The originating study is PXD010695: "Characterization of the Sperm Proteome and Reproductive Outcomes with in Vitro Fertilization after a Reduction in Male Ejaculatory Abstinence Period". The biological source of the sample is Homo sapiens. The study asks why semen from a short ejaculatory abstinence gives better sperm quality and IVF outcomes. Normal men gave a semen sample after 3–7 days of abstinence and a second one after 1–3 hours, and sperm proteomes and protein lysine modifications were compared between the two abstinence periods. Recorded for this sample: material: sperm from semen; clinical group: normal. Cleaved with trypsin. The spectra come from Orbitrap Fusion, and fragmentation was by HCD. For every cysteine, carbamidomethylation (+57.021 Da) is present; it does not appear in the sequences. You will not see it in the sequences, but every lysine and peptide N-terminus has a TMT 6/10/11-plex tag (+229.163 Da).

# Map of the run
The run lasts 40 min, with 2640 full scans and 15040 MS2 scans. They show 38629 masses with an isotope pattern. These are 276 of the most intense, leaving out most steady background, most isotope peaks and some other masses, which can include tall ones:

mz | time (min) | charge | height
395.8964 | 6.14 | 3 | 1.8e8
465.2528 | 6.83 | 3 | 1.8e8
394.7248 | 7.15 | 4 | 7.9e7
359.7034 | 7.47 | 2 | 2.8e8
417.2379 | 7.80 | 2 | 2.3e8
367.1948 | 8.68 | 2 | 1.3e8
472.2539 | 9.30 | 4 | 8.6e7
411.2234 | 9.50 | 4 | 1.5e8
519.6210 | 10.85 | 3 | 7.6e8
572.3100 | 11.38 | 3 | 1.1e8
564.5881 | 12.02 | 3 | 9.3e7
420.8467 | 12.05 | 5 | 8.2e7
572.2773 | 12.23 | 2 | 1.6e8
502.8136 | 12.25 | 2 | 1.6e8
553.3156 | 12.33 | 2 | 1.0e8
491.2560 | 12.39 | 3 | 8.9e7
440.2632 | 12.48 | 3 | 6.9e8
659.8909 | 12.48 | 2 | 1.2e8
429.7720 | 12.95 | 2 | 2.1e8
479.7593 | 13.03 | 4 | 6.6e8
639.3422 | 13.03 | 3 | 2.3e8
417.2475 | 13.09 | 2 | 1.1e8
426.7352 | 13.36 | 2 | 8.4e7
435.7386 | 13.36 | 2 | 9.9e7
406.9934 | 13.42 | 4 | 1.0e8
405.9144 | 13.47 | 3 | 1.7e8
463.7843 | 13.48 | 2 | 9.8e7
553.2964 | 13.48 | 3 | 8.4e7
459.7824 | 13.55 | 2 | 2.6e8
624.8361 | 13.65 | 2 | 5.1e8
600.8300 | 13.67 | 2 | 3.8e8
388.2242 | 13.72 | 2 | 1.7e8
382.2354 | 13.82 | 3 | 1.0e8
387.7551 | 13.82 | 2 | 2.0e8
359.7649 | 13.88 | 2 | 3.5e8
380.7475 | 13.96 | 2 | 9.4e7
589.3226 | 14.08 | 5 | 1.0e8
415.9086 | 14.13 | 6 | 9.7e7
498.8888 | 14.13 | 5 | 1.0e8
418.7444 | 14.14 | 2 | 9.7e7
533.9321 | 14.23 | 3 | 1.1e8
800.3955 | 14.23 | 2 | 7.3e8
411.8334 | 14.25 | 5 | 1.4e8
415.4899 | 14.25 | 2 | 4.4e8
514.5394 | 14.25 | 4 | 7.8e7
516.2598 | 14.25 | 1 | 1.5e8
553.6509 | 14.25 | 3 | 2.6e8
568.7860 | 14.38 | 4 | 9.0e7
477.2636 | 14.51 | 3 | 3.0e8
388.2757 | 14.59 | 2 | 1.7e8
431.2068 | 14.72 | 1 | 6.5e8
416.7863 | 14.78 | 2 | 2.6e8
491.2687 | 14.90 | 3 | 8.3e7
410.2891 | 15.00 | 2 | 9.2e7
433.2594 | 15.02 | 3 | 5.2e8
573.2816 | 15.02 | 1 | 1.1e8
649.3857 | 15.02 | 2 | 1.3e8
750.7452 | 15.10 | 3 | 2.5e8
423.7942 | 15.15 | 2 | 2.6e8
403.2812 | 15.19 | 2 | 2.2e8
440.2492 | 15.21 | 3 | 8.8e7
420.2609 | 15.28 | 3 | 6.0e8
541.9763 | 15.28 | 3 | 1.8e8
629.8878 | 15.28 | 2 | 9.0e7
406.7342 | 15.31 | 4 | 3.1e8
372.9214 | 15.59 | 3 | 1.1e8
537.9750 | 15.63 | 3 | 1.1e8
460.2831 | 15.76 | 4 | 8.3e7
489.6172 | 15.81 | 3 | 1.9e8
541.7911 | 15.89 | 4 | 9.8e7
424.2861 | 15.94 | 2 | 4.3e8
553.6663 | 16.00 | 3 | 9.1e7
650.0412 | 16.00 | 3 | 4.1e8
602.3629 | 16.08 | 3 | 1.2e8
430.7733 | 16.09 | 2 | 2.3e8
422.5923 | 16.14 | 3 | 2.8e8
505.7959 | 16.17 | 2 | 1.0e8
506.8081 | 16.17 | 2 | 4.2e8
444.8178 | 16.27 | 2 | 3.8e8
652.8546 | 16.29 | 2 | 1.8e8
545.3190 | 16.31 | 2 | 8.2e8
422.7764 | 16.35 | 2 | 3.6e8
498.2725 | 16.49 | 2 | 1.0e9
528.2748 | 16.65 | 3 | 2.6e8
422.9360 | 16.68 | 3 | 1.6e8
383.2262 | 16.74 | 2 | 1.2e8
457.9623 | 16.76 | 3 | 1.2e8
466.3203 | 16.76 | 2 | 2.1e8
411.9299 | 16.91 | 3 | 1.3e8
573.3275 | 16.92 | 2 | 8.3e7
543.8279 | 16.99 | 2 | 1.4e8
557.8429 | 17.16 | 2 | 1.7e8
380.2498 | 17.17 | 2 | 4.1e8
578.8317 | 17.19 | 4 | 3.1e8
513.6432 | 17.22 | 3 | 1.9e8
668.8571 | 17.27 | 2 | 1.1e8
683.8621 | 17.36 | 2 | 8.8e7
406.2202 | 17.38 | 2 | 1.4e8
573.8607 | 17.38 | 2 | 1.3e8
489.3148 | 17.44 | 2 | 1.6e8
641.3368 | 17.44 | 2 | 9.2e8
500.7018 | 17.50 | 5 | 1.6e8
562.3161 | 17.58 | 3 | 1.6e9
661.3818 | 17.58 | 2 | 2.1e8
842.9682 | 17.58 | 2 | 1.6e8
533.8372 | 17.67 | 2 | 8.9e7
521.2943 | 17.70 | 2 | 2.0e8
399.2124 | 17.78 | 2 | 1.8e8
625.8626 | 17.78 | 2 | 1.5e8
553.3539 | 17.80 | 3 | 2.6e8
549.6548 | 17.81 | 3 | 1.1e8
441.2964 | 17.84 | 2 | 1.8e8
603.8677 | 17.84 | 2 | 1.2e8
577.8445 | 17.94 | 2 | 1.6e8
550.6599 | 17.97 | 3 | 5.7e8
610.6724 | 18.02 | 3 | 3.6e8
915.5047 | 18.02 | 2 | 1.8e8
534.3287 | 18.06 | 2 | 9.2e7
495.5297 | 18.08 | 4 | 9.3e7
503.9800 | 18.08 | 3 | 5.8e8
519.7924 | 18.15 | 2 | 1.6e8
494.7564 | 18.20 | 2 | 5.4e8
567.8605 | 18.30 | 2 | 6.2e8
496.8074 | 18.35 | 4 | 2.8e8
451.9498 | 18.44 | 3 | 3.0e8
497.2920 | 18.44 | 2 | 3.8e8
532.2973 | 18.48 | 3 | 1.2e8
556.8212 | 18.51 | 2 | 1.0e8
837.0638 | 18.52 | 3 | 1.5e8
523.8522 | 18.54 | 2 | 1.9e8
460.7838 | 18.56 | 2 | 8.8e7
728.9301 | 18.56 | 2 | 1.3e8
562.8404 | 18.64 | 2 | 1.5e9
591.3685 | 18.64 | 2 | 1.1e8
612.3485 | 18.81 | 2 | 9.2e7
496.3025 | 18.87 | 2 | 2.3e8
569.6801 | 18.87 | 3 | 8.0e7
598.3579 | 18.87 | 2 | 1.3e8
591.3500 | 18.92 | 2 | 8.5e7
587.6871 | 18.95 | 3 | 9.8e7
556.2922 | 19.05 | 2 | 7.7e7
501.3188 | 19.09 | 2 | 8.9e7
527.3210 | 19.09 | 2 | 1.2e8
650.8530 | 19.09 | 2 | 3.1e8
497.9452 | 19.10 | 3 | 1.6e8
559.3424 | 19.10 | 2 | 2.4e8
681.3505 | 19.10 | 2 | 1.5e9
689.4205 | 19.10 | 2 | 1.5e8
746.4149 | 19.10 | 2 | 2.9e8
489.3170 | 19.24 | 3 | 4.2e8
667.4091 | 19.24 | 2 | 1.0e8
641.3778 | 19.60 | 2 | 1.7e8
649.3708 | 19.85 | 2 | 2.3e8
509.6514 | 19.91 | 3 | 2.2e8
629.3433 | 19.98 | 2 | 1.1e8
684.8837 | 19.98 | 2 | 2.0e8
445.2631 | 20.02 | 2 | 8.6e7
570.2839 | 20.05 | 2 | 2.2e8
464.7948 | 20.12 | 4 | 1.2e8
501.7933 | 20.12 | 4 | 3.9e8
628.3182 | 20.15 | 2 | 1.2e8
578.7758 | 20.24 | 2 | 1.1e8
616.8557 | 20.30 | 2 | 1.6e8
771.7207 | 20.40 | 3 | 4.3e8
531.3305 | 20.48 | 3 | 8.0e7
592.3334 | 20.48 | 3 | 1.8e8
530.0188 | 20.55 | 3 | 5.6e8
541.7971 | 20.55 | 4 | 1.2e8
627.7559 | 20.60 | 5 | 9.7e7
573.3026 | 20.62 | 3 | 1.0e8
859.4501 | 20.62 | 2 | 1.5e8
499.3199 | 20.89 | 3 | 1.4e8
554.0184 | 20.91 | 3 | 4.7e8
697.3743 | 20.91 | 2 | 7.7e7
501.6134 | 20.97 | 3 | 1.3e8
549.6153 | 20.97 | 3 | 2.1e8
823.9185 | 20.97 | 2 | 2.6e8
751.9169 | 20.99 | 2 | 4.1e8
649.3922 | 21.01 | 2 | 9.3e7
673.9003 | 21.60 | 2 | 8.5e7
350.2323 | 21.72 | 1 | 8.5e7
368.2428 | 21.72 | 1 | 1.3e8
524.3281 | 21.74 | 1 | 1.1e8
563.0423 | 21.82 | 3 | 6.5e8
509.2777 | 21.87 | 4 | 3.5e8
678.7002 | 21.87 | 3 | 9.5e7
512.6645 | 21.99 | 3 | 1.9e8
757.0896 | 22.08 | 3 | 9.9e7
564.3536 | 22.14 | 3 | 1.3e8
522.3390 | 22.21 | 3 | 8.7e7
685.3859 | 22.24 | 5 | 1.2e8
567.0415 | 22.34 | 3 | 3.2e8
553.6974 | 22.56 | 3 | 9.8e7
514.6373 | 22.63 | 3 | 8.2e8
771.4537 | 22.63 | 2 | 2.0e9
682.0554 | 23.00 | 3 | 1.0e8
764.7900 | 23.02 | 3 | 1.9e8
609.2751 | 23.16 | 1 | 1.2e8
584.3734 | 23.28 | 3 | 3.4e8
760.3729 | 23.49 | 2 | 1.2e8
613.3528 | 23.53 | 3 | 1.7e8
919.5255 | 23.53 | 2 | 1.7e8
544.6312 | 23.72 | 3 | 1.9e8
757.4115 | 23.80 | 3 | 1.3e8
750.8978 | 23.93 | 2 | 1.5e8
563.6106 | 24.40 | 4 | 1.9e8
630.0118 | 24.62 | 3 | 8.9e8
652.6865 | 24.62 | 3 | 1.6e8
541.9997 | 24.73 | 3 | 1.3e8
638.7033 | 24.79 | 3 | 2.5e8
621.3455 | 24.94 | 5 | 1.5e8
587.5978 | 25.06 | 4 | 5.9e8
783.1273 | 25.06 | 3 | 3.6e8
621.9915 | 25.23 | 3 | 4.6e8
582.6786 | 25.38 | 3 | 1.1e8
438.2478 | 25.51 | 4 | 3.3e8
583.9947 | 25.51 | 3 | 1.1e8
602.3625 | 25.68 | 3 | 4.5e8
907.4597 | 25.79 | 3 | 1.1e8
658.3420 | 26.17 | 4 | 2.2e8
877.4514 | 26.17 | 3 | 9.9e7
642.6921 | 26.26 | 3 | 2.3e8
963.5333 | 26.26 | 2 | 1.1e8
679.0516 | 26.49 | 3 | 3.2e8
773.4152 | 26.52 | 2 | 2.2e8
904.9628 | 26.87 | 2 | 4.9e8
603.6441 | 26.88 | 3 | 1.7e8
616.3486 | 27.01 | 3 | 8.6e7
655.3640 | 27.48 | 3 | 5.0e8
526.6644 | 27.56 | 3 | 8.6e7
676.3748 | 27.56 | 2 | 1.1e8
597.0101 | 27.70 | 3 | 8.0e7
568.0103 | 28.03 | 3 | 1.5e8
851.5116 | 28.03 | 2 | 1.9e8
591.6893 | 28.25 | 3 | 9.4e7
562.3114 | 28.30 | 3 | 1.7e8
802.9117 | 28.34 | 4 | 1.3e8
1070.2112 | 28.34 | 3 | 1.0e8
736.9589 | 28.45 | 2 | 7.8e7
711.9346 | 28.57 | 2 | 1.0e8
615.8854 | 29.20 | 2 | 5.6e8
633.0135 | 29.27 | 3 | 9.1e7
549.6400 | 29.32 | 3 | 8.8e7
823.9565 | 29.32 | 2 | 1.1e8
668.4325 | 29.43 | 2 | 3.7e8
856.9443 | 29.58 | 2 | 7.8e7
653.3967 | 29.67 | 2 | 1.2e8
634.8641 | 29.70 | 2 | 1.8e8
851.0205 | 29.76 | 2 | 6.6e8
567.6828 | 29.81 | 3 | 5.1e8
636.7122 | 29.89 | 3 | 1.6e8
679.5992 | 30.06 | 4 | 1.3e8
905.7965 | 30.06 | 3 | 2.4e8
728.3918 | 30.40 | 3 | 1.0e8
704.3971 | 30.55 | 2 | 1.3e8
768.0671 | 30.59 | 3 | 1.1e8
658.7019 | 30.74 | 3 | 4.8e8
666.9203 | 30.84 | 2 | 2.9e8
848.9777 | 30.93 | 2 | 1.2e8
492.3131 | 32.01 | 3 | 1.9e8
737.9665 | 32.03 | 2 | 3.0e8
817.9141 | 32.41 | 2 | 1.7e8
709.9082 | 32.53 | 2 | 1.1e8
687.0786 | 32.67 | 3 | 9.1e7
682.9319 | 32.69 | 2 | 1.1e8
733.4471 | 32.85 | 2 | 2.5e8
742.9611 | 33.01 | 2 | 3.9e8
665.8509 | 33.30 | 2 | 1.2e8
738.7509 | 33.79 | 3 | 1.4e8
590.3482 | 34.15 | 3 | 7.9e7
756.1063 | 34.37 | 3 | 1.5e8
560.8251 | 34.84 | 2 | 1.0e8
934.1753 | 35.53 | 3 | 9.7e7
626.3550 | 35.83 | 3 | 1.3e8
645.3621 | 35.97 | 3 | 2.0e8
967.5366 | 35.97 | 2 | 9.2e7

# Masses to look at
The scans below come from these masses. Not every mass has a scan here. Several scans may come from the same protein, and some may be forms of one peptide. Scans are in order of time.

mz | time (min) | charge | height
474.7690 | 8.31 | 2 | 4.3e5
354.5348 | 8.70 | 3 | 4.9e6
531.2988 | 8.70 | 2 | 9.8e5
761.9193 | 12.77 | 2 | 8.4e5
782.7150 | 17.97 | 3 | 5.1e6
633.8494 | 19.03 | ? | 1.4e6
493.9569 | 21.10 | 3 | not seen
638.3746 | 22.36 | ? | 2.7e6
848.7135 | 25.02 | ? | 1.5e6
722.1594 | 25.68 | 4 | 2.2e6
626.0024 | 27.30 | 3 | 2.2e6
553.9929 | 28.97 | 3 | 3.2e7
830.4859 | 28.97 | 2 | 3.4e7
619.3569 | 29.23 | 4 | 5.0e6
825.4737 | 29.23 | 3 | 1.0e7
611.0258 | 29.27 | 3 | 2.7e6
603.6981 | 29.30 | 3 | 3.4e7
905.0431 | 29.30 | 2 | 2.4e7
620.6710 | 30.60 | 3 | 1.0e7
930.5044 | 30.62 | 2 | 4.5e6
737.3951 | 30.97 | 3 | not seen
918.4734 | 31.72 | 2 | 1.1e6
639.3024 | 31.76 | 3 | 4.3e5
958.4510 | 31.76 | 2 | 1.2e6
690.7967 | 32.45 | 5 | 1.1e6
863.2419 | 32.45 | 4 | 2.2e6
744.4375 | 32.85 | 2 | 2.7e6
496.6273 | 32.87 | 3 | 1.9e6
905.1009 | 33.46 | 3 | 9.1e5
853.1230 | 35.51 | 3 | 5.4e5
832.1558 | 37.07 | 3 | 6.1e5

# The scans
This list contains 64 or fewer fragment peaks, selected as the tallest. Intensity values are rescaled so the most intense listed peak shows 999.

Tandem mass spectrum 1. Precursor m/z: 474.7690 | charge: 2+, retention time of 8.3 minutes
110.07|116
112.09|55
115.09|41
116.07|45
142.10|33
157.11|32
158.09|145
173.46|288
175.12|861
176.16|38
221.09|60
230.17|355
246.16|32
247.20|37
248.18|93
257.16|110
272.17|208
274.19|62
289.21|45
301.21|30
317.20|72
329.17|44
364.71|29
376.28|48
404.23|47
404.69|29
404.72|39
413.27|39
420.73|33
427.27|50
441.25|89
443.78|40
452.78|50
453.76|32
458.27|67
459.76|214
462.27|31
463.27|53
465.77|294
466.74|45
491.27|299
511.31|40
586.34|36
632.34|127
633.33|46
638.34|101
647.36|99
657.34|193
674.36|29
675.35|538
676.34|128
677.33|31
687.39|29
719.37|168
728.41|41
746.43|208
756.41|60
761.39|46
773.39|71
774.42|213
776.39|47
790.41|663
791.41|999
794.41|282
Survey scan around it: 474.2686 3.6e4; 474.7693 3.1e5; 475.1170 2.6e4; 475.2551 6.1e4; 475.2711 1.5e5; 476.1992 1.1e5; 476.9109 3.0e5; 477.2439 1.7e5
Sequence: SSSPSVR
Conf.: 0.95
Assignments: immonium R-17 (112.09) | y1-18 (157.11) | y1-17 (158.09) | y1 (175.12) | intact tag (230.17) | y2-17 (257.16) | y2 (274.19) | a1 (289.21) | b1 (317.20) | b2 (404.23) | y4-17 (441.25) | y4 (458.27) | a3 (463.27) | b3 (491.27) | y6 (632.34) | a5 (647.36) | b5-18 (657.34) | b5 (675.35) | a6 (746.43) | b6-18 (756.41) | b6 (774.42)

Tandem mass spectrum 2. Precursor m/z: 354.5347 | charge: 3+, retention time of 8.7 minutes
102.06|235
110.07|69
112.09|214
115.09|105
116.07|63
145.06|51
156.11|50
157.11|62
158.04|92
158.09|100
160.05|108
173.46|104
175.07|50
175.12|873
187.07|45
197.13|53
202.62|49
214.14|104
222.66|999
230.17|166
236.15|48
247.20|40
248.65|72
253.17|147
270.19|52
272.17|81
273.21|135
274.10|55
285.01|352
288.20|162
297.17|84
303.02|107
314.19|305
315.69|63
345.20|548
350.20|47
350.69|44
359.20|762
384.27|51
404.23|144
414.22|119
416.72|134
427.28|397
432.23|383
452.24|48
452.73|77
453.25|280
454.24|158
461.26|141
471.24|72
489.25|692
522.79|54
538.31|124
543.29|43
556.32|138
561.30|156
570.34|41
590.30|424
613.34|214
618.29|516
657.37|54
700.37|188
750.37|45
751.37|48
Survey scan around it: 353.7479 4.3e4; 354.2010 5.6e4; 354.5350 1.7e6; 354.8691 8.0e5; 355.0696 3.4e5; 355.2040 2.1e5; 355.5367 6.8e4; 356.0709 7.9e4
Sequence: DSGELRR
Conf.: 0.99
Assignments: immonium E (102.06) | immonium R-17 (112.09) | internal SG (145.06) | y1-18 (157.11) | y1-17 (158.09) | y1 (175.12) | internal GE (187.07) | y3-17^2 (214.14) | y3^2 (222.66) | intact tag (230.17) | internal LR (270.19) | internal SGE (274.10) | y2-17 (314.19) | y5^2 (315.69) | b1 (345.20) | y6-18^2 (350.20) | y6-17^2 (350.69) | y6^2 (359.20) | a2 (404.23) | b2-18 (414.22) | y3-17 (427.28) | b2 (432.23) | a3 (461.26) | b3-18 (471.24) | b3 (489.25) | y4-17 (556.32) | a4 (590.30) | y5-17 (613.34) | b4 (618.29) | y6-17 (700.37)

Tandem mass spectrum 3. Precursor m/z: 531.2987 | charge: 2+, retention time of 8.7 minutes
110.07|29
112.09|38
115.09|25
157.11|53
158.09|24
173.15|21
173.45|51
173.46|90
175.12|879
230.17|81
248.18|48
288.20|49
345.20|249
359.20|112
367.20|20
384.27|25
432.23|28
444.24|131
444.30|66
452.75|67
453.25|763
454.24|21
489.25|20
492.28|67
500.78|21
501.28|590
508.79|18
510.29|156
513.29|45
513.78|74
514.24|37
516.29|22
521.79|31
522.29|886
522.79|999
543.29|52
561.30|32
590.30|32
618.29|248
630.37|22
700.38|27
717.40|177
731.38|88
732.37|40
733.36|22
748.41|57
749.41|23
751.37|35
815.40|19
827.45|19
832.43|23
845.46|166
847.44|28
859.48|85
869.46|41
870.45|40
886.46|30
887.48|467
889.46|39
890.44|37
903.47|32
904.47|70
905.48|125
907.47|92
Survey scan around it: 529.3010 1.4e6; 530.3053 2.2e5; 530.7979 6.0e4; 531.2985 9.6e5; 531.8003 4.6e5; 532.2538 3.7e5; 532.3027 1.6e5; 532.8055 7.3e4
The same neutral mass as scan 2, in a different charge state and at about the same time. Recurring here: that scan's b1, b2, b3, b4, y1 and y6^2.
Sequence: DSGELRR
Conf.: 0.95
Assignments: immonium R-17 (112.09) | y1-18 (157.11) | y1-17 (158.09) | y1 (175.12) | intact tag (230.17) | b1 (345.20) | y6^2 (359.20) | b2 (432.23) | b6^2 (444.24) | y3 (444.30) | b3 (489.25) | prec-18^2 (522.29) | prec-17^2 (522.79) | a4 (590.30) | b4 (618.29) | y5 (630.37) | y6 (717.40) | b5 (731.38) | a6 (859.48) | b6-18 (869.46) | b6-17 (870.45) | b6 (887.48)

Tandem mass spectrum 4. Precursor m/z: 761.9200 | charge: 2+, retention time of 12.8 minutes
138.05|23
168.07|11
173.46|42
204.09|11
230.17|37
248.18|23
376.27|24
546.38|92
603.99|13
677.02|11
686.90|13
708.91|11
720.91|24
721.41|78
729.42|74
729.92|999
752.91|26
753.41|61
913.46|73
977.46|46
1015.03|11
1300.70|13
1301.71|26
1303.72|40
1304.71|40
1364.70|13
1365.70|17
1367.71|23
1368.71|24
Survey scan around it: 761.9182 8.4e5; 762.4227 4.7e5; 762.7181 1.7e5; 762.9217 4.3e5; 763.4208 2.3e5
Sequence: no confident match

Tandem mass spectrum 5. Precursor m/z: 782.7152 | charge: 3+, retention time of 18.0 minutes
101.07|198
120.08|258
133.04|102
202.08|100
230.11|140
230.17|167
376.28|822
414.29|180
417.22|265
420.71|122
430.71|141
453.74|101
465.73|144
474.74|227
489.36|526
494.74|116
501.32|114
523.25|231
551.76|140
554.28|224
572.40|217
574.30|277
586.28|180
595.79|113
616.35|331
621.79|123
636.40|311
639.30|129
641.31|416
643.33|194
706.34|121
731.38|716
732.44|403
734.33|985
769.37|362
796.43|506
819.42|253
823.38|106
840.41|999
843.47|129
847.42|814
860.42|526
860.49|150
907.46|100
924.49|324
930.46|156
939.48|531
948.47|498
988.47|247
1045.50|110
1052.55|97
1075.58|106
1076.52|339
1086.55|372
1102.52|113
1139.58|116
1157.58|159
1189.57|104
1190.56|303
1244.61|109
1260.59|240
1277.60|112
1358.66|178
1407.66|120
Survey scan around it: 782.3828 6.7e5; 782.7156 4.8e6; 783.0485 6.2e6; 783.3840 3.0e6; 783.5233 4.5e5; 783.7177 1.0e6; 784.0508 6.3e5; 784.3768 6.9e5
Sequence: ALSDDEQGGSAFVAQSHGANR
Conf.: 0.99
Assignments: immonium Q (101.07) | immonium F (120.08) | internal GGS (202.08) | intact tag (230.17) | b2 (414.29) | y4 (417.22) | y8^2 (420.71) | b3 (501.32) | y5 (554.28) | b4 (616.35) | y6 (641.31) | b5 (731.38) | y7 (769.37) | y8-17 (823.38) | y8 (840.41) | b6 (860.42) | y9 (939.48) | b8 (1045.50) | y10 (1086.55) | b9 (1102.52) | y11-18 (1139.58) | y11 (1157.58) | b10 (1189.57) | y12 (1244.61) | b11 (1260.59) | y14 (1358.66) | b12 (1407.66)

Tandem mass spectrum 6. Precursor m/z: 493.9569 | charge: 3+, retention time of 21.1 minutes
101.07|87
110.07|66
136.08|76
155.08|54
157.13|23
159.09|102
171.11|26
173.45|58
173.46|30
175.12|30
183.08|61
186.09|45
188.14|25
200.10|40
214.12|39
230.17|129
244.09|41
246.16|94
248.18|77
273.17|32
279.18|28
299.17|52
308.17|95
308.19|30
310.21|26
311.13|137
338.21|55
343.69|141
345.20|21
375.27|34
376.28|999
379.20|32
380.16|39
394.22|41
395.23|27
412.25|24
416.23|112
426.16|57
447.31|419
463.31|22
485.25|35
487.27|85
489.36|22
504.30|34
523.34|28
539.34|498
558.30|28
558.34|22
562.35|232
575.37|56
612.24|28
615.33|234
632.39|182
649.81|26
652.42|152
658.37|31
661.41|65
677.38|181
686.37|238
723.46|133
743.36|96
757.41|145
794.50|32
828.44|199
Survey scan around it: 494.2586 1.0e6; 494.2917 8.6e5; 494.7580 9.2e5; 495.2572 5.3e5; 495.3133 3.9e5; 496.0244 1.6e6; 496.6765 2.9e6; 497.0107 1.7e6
Sequence: AN[Deamidated]AQAAALYK
Conf.: 0.98
Assignments: immonium Q (101.07) | immonium Y (136.08) | internal AQ (200.10) | internal AAA (214.12) | intact tag (230.17) | y1 (376.28) | b2 (416.23) | b3 (487.27) | y2 (539.34) | b4 (615.33) | y3 (652.42) | a5 (658.37) | b5 (686.37) | y4 (723.46) | b6 (757.41) | y5 (794.50) | b7 (828.44)

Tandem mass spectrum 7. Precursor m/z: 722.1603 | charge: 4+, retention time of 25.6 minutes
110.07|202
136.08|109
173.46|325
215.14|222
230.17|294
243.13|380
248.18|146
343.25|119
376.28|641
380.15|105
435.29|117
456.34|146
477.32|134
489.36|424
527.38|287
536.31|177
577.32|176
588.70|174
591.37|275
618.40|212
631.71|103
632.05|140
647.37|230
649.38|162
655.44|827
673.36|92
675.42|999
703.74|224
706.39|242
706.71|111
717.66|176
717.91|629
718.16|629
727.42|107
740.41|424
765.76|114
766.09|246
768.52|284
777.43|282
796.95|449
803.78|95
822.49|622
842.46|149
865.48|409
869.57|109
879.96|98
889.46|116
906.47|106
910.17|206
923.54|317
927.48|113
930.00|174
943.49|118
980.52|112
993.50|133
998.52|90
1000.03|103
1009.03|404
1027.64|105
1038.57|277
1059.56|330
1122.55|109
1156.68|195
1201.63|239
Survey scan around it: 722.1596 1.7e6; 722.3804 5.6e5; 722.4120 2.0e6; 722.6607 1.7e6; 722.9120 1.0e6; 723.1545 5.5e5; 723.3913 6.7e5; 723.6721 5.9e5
Sequence: ILAQITGTEHLKESEADNTK
Conf.: 0.99
Assignments: immonium H (110.07) | internal IT (215.14) | intact tag (230.17) | b1 (343.25) | y1 (376.28) | b2 (456.34) | y2 (477.32) | b3 (527.38) | y11^3 (577.32) | b12^3 (588.70) | y3 (591.37) | b13^3 (631.71) | b13^3 isotope (632.05) | b10^2 (647.37) | b4 (655.44) | b15^3 (703.74) | y4 (706.39) | y15^3 (706.71) | prec-18^4 (717.66) | prec-17^4 (717.91) | prec-17^4 isotope (718.16) | b16^3 (727.42) | y9^2 (740.41) | b17^3 (765.76) | b17^3 isotope (766.09) | b5 (768.52) | y5 (777.43) | y10^2 (796.95) | b18^3 (803.78) | y11^2 (865.48) | b6 (869.57) | y6 (906.47) | y12^2 (930.00) | y13^2 (980.52) | y7 (993.50) | y14-18^2 (1000.03) | y14^2 (1009.03) | b8 (1027.64) | y15^2 (1059.56) | y8 (1122.55) | b9 (1156.68)

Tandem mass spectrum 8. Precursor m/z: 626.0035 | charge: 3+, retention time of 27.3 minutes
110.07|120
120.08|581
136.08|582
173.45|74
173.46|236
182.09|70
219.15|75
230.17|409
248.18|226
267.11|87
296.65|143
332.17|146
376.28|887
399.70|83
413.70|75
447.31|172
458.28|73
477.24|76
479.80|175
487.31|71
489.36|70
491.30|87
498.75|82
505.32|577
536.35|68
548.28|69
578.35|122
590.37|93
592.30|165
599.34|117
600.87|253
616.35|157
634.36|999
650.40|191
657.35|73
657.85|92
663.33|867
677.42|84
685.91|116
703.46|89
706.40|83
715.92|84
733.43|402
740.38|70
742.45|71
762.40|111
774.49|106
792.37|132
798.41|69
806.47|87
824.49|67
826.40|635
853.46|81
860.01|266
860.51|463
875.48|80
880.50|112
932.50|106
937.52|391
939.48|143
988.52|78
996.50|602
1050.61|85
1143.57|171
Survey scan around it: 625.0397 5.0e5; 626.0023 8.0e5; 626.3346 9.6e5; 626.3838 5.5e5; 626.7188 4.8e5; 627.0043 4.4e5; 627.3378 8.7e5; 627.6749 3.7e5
Sequence: NTM[Oxidation]AYIGFVEEK
Conf.: 0.99
Assignments: immonium F (120.08) | immonium Y (136.08) | intact tag (230.17) | y1 (376.28) | y2-18 (487.31) | y2 (505.32) | b3 (592.30) | b4-64 (599.34) | y3-18 (616.35) | y3 (634.36) | b4 (663.33) | y4 (733.43) | b5-64 (762.40) | a5 (798.41) | b5 (826.40) | b6-64 (875.48) | y5 (880.50) | b7-64 (932.50) | y6 (937.52) | b6 (939.48) | b7 (996.50) | y7 (1050.61) | b8 (1143.57)

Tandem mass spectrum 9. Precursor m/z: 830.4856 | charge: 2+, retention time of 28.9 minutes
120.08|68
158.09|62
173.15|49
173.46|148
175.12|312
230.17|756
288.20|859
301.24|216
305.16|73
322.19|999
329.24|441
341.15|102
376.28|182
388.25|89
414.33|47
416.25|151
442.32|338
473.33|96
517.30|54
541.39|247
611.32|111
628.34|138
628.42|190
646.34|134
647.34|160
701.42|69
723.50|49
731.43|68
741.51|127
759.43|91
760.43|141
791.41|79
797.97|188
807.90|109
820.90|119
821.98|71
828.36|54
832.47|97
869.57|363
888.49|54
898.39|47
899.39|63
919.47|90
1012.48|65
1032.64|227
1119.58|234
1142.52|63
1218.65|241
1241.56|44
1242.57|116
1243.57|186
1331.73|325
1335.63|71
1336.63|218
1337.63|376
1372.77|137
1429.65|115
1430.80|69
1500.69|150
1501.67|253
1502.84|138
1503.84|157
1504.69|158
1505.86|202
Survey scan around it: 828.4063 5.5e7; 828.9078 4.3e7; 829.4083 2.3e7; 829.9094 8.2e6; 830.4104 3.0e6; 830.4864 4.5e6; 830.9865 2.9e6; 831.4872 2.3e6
Sequence: VIVSLQYPQDLR
Conf.: 0.99
Assignments: y1-17 (158.09) | y1 (175.12) | intact tag (230.17) | y2 (288.20) | a1 (301.24) | b1 (329.24) | internal PQD (341.15) | a2 (414.33) | b2 (442.32) | b3 (541.39) | y5-17 (611.32) | y5 (628.34) | b4 (628.42) | b5-18 (723.50) | b5 (741.51) | y6 (791.41) | prec-17^2 (821.98) | b6 (869.57) | y7 (919.47) | b7 (1032.64) | y9 (1119.58) | y10 (1218.65) | y11 (1331.73) | b10 (1372.77)

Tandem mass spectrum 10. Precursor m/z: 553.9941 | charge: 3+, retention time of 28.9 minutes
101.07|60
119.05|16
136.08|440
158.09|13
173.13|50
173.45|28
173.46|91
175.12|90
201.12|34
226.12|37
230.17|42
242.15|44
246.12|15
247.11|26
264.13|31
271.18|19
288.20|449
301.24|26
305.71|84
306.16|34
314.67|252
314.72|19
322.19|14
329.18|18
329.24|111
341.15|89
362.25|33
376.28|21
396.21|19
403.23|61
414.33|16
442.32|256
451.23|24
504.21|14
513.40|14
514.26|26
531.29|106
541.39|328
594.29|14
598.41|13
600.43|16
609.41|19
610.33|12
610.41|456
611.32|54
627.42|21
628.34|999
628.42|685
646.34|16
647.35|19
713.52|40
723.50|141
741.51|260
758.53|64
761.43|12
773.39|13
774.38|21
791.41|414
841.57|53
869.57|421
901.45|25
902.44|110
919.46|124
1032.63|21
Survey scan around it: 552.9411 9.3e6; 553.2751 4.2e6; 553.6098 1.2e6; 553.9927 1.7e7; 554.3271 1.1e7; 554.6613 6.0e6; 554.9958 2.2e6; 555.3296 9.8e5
Same neutral mass as scan 9, at another charge and at about the same time. The peaks in common include scan 9's b5, b6, b7, y1, y2, y5, y6 and y7.
Sequence: VIVSLQYPQDLR
Conf.: 0.99
Assignments: immonium Q (101.07) | immonium Y (136.08) | y1-17 (158.09) | internal SL-28 (173.13) | y1 (175.12) | internal SL (201.12) | internal PQ (226.12) | intact tag (230.17) | internal LQ (242.15) | y2-17 (271.18) | y2 (288.20) | a1 (301.24) | y5-17^2 (306.16) | y5^2 (314.67) | internal SLQ (329.18) | b1 (329.24) | internal PQD (341.15) | y6^2 (396.21) | y3 (403.23) | a2 (414.33) | b2 (442.32) | y7-18^2 (451.23) | internal YPQD (504.21) | a3 (513.40) | y4-17 (514.26) | y4 (531.29) | b3 (541.39) | a4 (600.43) | y5-18 (610.33) | b4-18 (610.41) | y5-17 (611.32) | y5 (628.34) | b4 (628.42) | a5 (713.52) | b5-18 (723.50) | b5 (741.51) | y6-18 (773.39) | y6-17 (774.38) | y6 (791.41) | a6 (841.57) | b6 (869.57) | y7-18 (901.45) | y7-17 (902.44) | y7 (919.46) | b7 (1032.63)

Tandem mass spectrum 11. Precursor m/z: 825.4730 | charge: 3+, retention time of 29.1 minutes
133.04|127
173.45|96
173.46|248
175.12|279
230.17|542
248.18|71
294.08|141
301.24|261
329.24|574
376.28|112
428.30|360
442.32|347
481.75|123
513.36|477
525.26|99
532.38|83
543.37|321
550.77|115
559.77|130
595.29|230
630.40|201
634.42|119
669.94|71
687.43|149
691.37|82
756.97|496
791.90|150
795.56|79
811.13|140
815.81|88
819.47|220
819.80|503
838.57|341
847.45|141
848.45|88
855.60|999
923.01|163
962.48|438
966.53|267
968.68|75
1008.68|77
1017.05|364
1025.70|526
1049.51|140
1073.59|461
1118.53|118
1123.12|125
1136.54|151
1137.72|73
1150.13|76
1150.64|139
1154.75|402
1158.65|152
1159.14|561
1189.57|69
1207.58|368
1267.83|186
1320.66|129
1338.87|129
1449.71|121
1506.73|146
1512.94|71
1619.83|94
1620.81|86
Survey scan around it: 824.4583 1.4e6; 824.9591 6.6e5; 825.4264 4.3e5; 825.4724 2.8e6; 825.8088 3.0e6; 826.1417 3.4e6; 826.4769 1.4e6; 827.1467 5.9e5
Sequence: VLTSGCDSSALEGLPLIKR
Conf.: 0.99
Assignments: immonium C(cam) (133.04) | y1 (175.12) | intact tag (230.17) | a1 (301.24) | b1 (329.24) | y5^2 (428.30) | b2 (442.32) | y7^2 (513.36) | y2 (532.38) | b3 (543.37) | b4 (630.40) | y9^2 (634.42) | y10^2 (669.94) | b5 (687.43) | y12^2 (756.97) | prec-18^3 (819.47) | prec-17^3 (819.80) | y5-17 (838.57) | b6 (847.45) | y5 (855.60) | y15^2 (923.01) | b7 (962.48) | y16^2 (966.53) | y6 (968.68) | y7-17 (1008.68) | y17^2 (1017.05) | y7 (1025.70) | b8 (1049.51) | y18^2 (1073.59) | b9-18 (1118.53) | b9 (1136.54) | y8-17 (1137.72) | b18^2 (1150.64) | y8 (1154.75) | b10-18 (1189.57) | b10 (1207.58) | y9 (1267.83) | b11 (1320.66) | y10 (1338.87) | b12 (1449.71) | b13 (1506.73) | y12 (1512.94) | b14 (1619.83)

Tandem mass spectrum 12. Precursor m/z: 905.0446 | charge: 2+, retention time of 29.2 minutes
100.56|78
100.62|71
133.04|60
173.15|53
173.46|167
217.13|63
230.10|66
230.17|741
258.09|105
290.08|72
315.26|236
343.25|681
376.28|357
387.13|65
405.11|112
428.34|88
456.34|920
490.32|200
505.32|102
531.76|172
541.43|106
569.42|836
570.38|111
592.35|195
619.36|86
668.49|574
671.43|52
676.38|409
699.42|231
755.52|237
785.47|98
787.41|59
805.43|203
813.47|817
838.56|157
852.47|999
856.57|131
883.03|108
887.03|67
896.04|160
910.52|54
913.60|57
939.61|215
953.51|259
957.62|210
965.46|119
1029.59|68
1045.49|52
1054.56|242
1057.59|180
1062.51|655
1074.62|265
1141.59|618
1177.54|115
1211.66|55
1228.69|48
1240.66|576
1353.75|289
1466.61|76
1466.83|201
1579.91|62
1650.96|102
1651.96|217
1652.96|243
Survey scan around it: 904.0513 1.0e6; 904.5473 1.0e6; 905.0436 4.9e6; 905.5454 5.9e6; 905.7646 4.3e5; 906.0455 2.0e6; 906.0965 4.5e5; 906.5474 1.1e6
Sequence: LLIVSTTPYSEK
Conf.: 0.99
Assignments: intact tag (230.17) | a1 (315.26) | b1 (343.25) | y1 (376.28) | a2 (428.34) | b2 (456.34) | y2 (505.32) | a3 (541.43) | b3 (569.42) | y3 (592.35) | b4 (668.49) | b5 (755.52) | b6-18 (838.56) | y5 (852.47) | b6 (856.57) | prec-18^2 (896.04) | b7-18 (939.61) | y6 (953.51) | b7 (957.62) | y7 (1054.56) | y8 (1141.59) | y9 (1240.66) | y10 (1353.75) | y11 (1466.83)

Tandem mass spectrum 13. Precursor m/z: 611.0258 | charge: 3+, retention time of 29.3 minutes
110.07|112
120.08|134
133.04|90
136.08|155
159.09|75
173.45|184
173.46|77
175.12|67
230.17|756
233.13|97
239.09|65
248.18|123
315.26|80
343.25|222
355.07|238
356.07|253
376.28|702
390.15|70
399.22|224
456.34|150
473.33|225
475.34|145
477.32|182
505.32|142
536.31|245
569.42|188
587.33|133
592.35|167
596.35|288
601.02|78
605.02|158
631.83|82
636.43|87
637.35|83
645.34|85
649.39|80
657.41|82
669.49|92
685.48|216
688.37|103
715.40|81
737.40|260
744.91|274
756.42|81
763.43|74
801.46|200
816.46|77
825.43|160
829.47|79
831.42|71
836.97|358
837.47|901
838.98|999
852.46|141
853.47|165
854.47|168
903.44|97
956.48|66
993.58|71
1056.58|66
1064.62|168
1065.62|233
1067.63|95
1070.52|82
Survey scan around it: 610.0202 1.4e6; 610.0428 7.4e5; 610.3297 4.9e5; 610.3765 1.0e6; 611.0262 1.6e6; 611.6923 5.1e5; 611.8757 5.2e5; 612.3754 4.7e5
Sequence: no peptide assigned

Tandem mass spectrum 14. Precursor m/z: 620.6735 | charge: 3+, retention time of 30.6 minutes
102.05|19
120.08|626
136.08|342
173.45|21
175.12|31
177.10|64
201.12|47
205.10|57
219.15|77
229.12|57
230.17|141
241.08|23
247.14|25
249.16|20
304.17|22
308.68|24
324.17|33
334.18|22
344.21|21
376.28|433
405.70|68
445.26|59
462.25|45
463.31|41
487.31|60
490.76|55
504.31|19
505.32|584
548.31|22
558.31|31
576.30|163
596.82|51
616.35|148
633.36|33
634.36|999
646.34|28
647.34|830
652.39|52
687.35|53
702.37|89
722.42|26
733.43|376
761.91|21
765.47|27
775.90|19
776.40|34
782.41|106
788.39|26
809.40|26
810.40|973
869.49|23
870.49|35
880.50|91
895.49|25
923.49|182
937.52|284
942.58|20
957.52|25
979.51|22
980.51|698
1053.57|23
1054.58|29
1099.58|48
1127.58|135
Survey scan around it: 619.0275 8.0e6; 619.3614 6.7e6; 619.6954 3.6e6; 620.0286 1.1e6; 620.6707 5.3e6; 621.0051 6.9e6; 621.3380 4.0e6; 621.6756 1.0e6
Relative to scan 8, this peptide measures about 15.99 Da lighter. The peaks in common include scan 8's y1, y2, y3, y4, y5 and y6. Moved by the same mass: scan 8's b3 to 576.30, b4 to 647.34, b5 to 810.40, b6 to 923.49, b7 to 980.51.
Sequence: NTMAYIGFVEEK
Conf.: 0.99
Assignments: immonium E (102.05) | immonium F (120.08) | immonium Y (136.08) | internal GF-28 (177.10) | internal VE-28 (201.12) | internal GF (205.10) | internal FV-28 (219.15) | internal VE (229.12) | intact tag (230.17) | internal FV (247.14) | internal GFV (304.17) | y3-18^2 (308.68) | internal YIG (334.18) | b1 (344.21) | y1 (376.28) | b2 (445.26) | y2-18 (487.31) | y2 (505.32) | a3 (548.31) | b3 (576.30) | y3-18 (616.35) | y3 (634.36) | b4 (647.34) | y4 (733.43) | a5 (782.41) | b5 (810.40) | y5 (880.50) | a6 (895.49) | b6 (923.49) | y6 (937.52) | b7 (980.51) | a8 (1099.58) | b8 (1127.58)

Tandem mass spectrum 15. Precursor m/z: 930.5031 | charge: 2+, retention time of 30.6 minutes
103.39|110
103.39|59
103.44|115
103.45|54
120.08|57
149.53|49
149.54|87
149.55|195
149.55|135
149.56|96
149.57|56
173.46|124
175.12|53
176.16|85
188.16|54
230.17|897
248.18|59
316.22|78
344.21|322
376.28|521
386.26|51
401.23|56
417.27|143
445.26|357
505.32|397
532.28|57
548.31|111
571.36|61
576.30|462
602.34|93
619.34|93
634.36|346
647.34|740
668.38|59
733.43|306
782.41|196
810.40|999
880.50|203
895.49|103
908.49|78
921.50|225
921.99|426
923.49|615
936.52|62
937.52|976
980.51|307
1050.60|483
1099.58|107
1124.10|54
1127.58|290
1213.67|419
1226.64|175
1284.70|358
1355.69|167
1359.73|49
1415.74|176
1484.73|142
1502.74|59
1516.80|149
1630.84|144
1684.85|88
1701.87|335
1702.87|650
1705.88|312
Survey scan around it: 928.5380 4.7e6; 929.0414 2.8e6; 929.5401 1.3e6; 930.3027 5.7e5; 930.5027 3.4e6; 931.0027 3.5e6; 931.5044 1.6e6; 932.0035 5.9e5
The same neutral mass as scan 14, at another charge and at about the same time. The peaks in common include scan 14's b7, b8, y1, y2, y3, y4, y5 and y6.
Sequence: NTMAYIGFVEEK
Conf.: 0.99
Assignments: immonium F (120.08) | intact tag (230.17) | a1 (316.22) | b1 (344.21) | y1 (376.28) | a2 (417.27) | b2 (445.26) | y2 (505.32) | a3 (548.31) | b3 (576.30) | a4 (619.34) | y3 (634.36) | b4 (647.34) | y4 (733.43) | a5 (782.41) | b5 (810.40) | y5 (880.50) | a6 (895.49) | prec-18^2 (921.50) | prec-17^2 (921.99) | b6 (923.49) | y6 (937.52) | b7 (980.51) | y7 (1050.60) | a8 (1099.58) | b8 (1127.58) | y8 (1213.67) | b9 (1226.64) | y9 (1284.70) | b10 (1355.69) | y10 (1415.74) | b11 (1484.73) | y11 (1516.80)

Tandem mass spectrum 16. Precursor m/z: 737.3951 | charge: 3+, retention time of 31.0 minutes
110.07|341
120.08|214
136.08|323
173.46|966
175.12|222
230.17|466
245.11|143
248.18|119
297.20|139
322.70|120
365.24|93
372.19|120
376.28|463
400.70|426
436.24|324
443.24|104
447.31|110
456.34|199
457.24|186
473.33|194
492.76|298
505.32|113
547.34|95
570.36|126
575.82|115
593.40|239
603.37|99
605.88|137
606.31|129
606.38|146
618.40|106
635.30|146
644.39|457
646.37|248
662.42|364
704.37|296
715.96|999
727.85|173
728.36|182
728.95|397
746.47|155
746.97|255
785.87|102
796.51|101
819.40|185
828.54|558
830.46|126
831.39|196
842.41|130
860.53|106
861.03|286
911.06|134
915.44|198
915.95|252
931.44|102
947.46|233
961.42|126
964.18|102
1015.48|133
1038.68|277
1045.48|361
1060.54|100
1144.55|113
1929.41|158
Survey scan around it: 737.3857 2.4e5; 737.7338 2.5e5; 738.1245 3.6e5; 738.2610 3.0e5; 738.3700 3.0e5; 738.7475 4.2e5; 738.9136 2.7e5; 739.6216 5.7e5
Sequence: LLHITDNNLQDWTEIR
Conf.: 0.90
Assignments: immonium H (110.07) | y1 (175.12) | intact tag (230.17) | b3^2 (297.20) | b2 (456.34) | b8^2 (575.82) | b3 (593.40) | y5 (704.37) | y6 (819.40) | y7 (947.46) | y8 (1060.54)

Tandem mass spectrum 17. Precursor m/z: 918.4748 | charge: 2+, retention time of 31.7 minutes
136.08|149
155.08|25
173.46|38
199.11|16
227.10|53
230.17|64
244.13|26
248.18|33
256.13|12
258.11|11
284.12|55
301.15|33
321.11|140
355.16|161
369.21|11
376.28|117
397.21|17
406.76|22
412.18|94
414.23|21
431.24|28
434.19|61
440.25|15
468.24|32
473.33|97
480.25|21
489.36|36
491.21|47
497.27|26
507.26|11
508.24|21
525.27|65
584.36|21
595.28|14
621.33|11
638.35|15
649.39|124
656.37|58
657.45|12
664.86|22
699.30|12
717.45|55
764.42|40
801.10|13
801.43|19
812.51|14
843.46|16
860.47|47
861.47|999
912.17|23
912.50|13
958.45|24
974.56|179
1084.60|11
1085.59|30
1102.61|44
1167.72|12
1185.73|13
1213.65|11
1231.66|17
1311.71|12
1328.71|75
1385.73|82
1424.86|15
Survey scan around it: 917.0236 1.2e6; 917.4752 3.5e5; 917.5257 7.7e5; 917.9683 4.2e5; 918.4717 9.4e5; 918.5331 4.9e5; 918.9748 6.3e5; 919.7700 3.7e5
Sequence: not identified

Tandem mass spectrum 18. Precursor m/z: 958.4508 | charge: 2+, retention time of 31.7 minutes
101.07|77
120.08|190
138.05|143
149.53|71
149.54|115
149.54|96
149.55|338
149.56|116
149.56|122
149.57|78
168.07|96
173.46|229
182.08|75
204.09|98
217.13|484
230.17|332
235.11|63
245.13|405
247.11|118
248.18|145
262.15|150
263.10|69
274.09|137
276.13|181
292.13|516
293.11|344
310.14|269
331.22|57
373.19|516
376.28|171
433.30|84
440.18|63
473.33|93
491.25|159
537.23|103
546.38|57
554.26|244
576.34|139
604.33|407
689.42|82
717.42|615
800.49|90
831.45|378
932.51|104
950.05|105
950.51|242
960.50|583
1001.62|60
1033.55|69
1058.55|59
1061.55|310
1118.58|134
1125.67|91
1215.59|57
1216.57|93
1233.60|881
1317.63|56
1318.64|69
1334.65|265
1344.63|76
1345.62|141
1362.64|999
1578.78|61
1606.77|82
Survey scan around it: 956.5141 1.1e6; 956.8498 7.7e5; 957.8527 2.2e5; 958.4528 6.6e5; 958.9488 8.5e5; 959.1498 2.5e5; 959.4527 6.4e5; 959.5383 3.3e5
Sequence: TCLLNETGDEPFQY
Conf.: 0.99
Assignments: immonium Q (101.07) | immonium F (120.08) | y1 (182.08) | internal PF-28 (217.13) | intact tag (230.17) | internal PF (245.13) | internal FQ (276.13) | y2-18 (292.13) | y2-17 (293.11) | y2 (310.14) | b1 (331.22) | internal PFQ (373.19) | y3-17 (440.18) | b2 (491.25) | y4-17 (537.23) | y4 (554.26) | a3 (576.34) | b3 (604.33) | a4 (689.42) | b4 (717.42) | b5 (831.45) | a6 (932.51) | b6 (960.50) | a7 (1033.55) | b7 (1061.55) | b8 (1118.58) | b9-18 (1215.59) | b9-17 (1216.57) | b9 (1233.60) | a10 (1334.65) | b10-18 (1344.63) | b10-17 (1345.62) | b10 (1362.64) | a12 (1578.78) | b12 (1606.77)

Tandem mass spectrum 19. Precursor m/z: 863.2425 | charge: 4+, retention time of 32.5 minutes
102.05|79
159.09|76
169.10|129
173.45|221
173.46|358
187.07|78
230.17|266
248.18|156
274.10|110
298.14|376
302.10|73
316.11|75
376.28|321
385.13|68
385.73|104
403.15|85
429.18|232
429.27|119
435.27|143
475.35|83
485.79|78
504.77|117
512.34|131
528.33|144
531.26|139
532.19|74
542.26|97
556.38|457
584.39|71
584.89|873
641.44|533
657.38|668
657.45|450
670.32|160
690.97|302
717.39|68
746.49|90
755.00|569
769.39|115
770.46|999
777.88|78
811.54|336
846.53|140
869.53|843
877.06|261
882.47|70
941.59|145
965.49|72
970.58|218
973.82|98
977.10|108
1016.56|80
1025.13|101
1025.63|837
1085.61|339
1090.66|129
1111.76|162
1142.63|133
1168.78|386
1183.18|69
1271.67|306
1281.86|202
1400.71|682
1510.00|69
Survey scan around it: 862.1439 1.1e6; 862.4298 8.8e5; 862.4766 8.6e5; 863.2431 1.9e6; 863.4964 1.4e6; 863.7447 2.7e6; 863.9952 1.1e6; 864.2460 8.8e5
Sequence: AQVEIVTDGEEPAEMIQVLGPKPALK
Conf.: 0.99
Assignments: immonium E (102.05) | internal PA (169.10) | internal GE (187.07) | intact tag (230.17) | internal TDG (274.10) | internal EPA (298.14) | internal DGE (302.10) | internal GEE (316.11) | y1 (376.28) | internal TDGE (403.15) | internal PAEM (429.18) | b2 (429.27) | internal GPK (512.34) | b3 (528.33) | internal PAEMI (542.26) | y6^2 (556.38) | y7^2 (584.89) | y8^2 (641.44) | b4 (657.38) | y4 (657.45) | internal PAEMIQ (670.32) | y9^2 (690.97) | y10-17^2 (746.49) | y10^2 (755.00) | b5 (770.46) | y11^2 (811.54) | b6 (869.53) | y12^2 (877.06) | b7 (970.58) | y14^2 (977.10) | y15^2 (1025.63) | b8 (1085.61) | y6 (1111.76) | b9 (1142.63) | y7 (1168.78) | y18^2 (1183.18) | b10 (1271.67) | y8 (1281.86) | b11 (1400.71)

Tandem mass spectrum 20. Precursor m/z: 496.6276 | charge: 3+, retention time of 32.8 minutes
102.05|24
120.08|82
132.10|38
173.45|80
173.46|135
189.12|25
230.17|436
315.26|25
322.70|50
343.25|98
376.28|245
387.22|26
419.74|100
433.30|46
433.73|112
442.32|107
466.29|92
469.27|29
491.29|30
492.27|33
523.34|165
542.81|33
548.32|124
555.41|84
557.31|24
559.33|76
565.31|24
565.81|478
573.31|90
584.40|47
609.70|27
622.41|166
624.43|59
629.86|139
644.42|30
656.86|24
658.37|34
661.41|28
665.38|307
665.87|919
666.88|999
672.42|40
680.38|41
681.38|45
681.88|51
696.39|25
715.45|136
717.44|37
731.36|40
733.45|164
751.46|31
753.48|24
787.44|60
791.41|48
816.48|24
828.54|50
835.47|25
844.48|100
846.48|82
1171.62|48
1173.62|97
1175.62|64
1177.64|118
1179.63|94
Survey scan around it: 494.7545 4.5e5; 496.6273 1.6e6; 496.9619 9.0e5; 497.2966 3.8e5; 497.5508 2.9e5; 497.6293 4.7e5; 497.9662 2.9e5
Sequence: LVLCEVFK and a sodium ion in place of a proton (+21.982 Da), position not fixed by the fragments
Conf.: 0.90
Assignments: immonium F (120.08) | intact tag (230.17) | a1 (315.26) | b1 (343.25) | y1 (376.28) | y4^2 (387.22) | b2 (442.32) | y2 (523.34) | b3 (555.41) | y7^2 (573.31) | y3 (622.41)

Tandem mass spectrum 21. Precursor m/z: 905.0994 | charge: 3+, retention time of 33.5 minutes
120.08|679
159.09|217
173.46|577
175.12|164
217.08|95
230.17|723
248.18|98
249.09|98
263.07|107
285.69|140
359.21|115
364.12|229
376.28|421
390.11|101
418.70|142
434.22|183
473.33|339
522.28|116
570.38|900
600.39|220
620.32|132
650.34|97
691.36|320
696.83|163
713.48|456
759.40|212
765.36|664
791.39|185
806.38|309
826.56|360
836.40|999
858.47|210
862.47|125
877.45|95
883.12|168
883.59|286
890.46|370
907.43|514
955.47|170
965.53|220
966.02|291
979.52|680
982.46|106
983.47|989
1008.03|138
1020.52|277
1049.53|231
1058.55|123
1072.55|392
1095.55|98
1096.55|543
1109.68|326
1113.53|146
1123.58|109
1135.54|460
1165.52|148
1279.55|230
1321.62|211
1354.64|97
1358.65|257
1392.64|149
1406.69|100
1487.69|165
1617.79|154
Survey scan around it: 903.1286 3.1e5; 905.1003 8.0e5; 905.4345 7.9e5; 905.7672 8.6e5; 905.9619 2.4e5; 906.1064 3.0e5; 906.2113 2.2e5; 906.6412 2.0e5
Sequence: EYQDAFLFN[Deamidated]ELKGETM[Oxidation]DTS
Conf.: 0.98
Assignments: immonium F (120.08) | intact tag (230.17) | b1 (359.21) | internal TM[Oxidation]D (364.12) | b2 (522.28) | internal ELK (600.39) | b3 (650.34) | b4 (765.36) | b5 (836.40) | a6 (955.47) | b12^2 (979.52) | b6 (983.47) | b13^2 (1008.03) | y8-64 (1049.53) | b14^2 (1072.55) | b7 (1096.55) | y8 (1113.53) | b9 (1358.65) | y11-64 (1406.69) | b10 (1487.69)

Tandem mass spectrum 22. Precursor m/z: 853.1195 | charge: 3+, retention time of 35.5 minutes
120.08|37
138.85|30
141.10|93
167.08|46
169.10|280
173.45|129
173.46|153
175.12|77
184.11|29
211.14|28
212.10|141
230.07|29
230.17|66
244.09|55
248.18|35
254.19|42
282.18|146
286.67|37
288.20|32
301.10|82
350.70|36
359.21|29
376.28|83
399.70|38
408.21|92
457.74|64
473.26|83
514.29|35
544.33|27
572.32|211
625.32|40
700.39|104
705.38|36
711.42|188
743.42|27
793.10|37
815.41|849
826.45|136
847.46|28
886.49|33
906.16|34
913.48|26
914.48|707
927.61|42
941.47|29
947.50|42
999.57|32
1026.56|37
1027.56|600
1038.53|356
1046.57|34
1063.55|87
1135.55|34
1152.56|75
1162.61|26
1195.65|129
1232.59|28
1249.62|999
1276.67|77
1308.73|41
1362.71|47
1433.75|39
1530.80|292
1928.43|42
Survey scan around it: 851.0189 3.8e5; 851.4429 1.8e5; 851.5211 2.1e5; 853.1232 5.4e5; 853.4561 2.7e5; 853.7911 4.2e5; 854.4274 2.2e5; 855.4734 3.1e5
Sequence: ENVQDVLPALPNPDDYFLLR
Conf.: 0.99
Assignments: immonium F (120.08) | internal PA-28 (141.10) | internal PA (169.10) | y1 (175.12) | internal PN-28 (184.11) | internal LP (211.14) | internal PN (212.10) | intact tag (230.17) | internal QD (244.09) | internal LPA (282.18) | y2 (288.20) | b1 (359.21) | b2 (473.26) | a3 (544.33) | b3 (572.32) | y10^2 (625.32) | b4 (700.39) | y5 (711.42) | b5 (815.41) | y6 (826.45) | a6 (886.49) | b6 (914.48) | y7 (941.47) | a7 (999.57) | b7 (1027.56) | y8 (1038.53) | y9-17 (1135.55) | y9 (1152.56) | b9 (1195.65) | y10-17 (1232.59) | y10 (1249.62) | b10 (1308.73) | y11 (1362.71) | y12 (1433.75) | y13 (1530.80)

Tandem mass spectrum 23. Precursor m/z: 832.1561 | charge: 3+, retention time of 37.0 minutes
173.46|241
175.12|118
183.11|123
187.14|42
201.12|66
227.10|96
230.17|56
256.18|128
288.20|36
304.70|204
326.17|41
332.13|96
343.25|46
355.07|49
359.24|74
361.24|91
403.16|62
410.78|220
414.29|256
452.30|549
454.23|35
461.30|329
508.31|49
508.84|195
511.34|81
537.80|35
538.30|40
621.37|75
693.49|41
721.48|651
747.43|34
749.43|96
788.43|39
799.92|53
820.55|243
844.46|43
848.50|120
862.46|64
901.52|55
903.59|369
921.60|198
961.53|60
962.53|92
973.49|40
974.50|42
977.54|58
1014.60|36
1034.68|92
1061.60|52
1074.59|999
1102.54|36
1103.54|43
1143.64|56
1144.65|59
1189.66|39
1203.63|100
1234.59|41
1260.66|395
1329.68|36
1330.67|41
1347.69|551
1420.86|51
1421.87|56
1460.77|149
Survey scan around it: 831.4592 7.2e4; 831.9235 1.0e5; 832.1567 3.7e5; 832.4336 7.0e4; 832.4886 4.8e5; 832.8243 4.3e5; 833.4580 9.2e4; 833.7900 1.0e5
Sequence: LAPPLVTLLSGEPEVQYVALR
Conf.: 0.99
Assignments: y1 (175.12) | internal VT-18 (183.11) | internal VT (201.12) | internal EP (227.10) | intact tag (230.17) | y2 (288.20) | internal PEV (326.17) | b1 (343.25) | y3 (359.24) | b2 (414.29) | internal PEVQ (454.23) | internal PPLVT (508.31) | b3 (511.34) | y9^2 (537.80) | y9^2 isotope (538.30) | y5 (621.37) | a5 (693.49) | b5 (721.48) | y6 (749.43) | b6 (820.55) | y7 (848.50) | b7-18 (903.59) | b7 (921.60) | y8 (977.54) | b8 (1034.68) | y9 (1074.59) | y10 (1203.63) | y11 (1260.66) | y12-18 (1329.68) | y12-17 (1330.67) | y12 (1347.69) | b12 (1420.86) | b12 isotope (1421.87) | y13 (1460.77)

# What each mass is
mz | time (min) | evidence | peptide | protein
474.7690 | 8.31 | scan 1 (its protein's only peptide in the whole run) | SSSPSVR | MAP3K7 (or a close relative) (rests on one peptide)
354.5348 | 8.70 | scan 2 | DSGELRR | ARMC12
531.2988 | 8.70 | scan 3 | DSGELRR | ARMC12
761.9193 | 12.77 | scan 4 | unknown | -
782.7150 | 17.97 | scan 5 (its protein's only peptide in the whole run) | ALSDDEQGGSAFVAQSHGANR | TRIML1 (rests on one peptide)
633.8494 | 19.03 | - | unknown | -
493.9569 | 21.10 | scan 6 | AN[Deamidated]AQAAALYK | CAPG
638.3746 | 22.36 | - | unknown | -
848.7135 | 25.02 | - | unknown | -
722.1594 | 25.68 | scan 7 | ILAQITGTEHLKESEADNTK | PDLIM5
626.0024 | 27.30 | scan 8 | NTM[Oxidation]AYIGFVEEK | PDLIM5
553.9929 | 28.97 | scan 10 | VIVSLQYPQDLR | ARMC12
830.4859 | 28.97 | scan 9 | VIVSLQYPQDLR | ARMC12
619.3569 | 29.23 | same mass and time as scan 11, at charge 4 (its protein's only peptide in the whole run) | VLTSGCDSSALEGLPLIKR | CUTC (rests on one peptide)
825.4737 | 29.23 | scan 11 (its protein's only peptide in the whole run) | VLTSGCDSSALEGLPLIKR | CUTC (rests on one peptide)
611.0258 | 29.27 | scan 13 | unknown | -
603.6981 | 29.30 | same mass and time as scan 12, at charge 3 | LLIVSTTPYSEK | RUVBL2
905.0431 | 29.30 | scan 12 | LLIVSTTPYSEK | RUVBL2
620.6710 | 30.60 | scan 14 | NTMAYIGFVEEK | PDLIM5
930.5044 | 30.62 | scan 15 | NTMAYIGFVEEK | PDLIM5
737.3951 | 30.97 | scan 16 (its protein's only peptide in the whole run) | LLHITDNNLQDWTEIR | TBCEL (rests on one peptide)
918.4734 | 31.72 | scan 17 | unknown | -
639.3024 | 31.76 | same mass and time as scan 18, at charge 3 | TCLLNETGDEPFQY | GLUL
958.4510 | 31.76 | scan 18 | TCLLNETGDEPFQY | GLUL
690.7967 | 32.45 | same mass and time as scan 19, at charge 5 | AQVEIVTDGEEPAEMIQVLGPKPALK | CAPG
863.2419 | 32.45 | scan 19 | AQVEIVTDGEEPAEMIQVLGPKPALK | CAPG
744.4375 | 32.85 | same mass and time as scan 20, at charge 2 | LVLCEVFK with a sodium ion in place of a proton (+21.982 Da) (unlocalised) | GLUL
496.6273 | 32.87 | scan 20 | LVLCEVFK, carrying a sodium ion in place of a proton (+21.982 Da) at an undetermined site | GLUL
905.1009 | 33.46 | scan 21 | EYQDAFLFN[Deamidated]ELKGETM[Oxidation]DTS | RUVBL2
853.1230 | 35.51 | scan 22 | ENVQDVLPALPNPDDYFLLR | SEC14L2 (or a close relative)
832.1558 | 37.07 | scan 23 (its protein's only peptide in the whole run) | LAPPLVTLLSGEPEVQYVALR | AP2B1 (rests on one peptide)

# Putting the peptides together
- Scans 2, 3, 9 and 10: 2 peptides of Armadillo repeat-containing protein 12 (ARMC12, Q5T9G4). These scans cover residues 66-72 and 312-323 of its 340 residues.
- Scans 6 and 19: 2 peptides of Macrophage-capping protein (CAPG, P40121). These scans cover residues 206-231 and 244-253 of its 348 residues.
- Scans 7, 8, 14 and 15: 2 peptides of PDZ and LIM domain protein 5 (PDLIM5, Q96HC4). These scans cover residues 285-304 and 451-462 of its 596 residues.
- Scans 12 and 21: 2 peptides of RuvB-like 2 (RUVBL2, Q9Y230). These scans cover residues 354-365 and 445-463 of its 463 residues.
- Scans 18 and 20: 2 peptides of Glutamine synthetase (GLUL, P15104). These scans cover residues 96-103 and 358-371 of its 373 residues.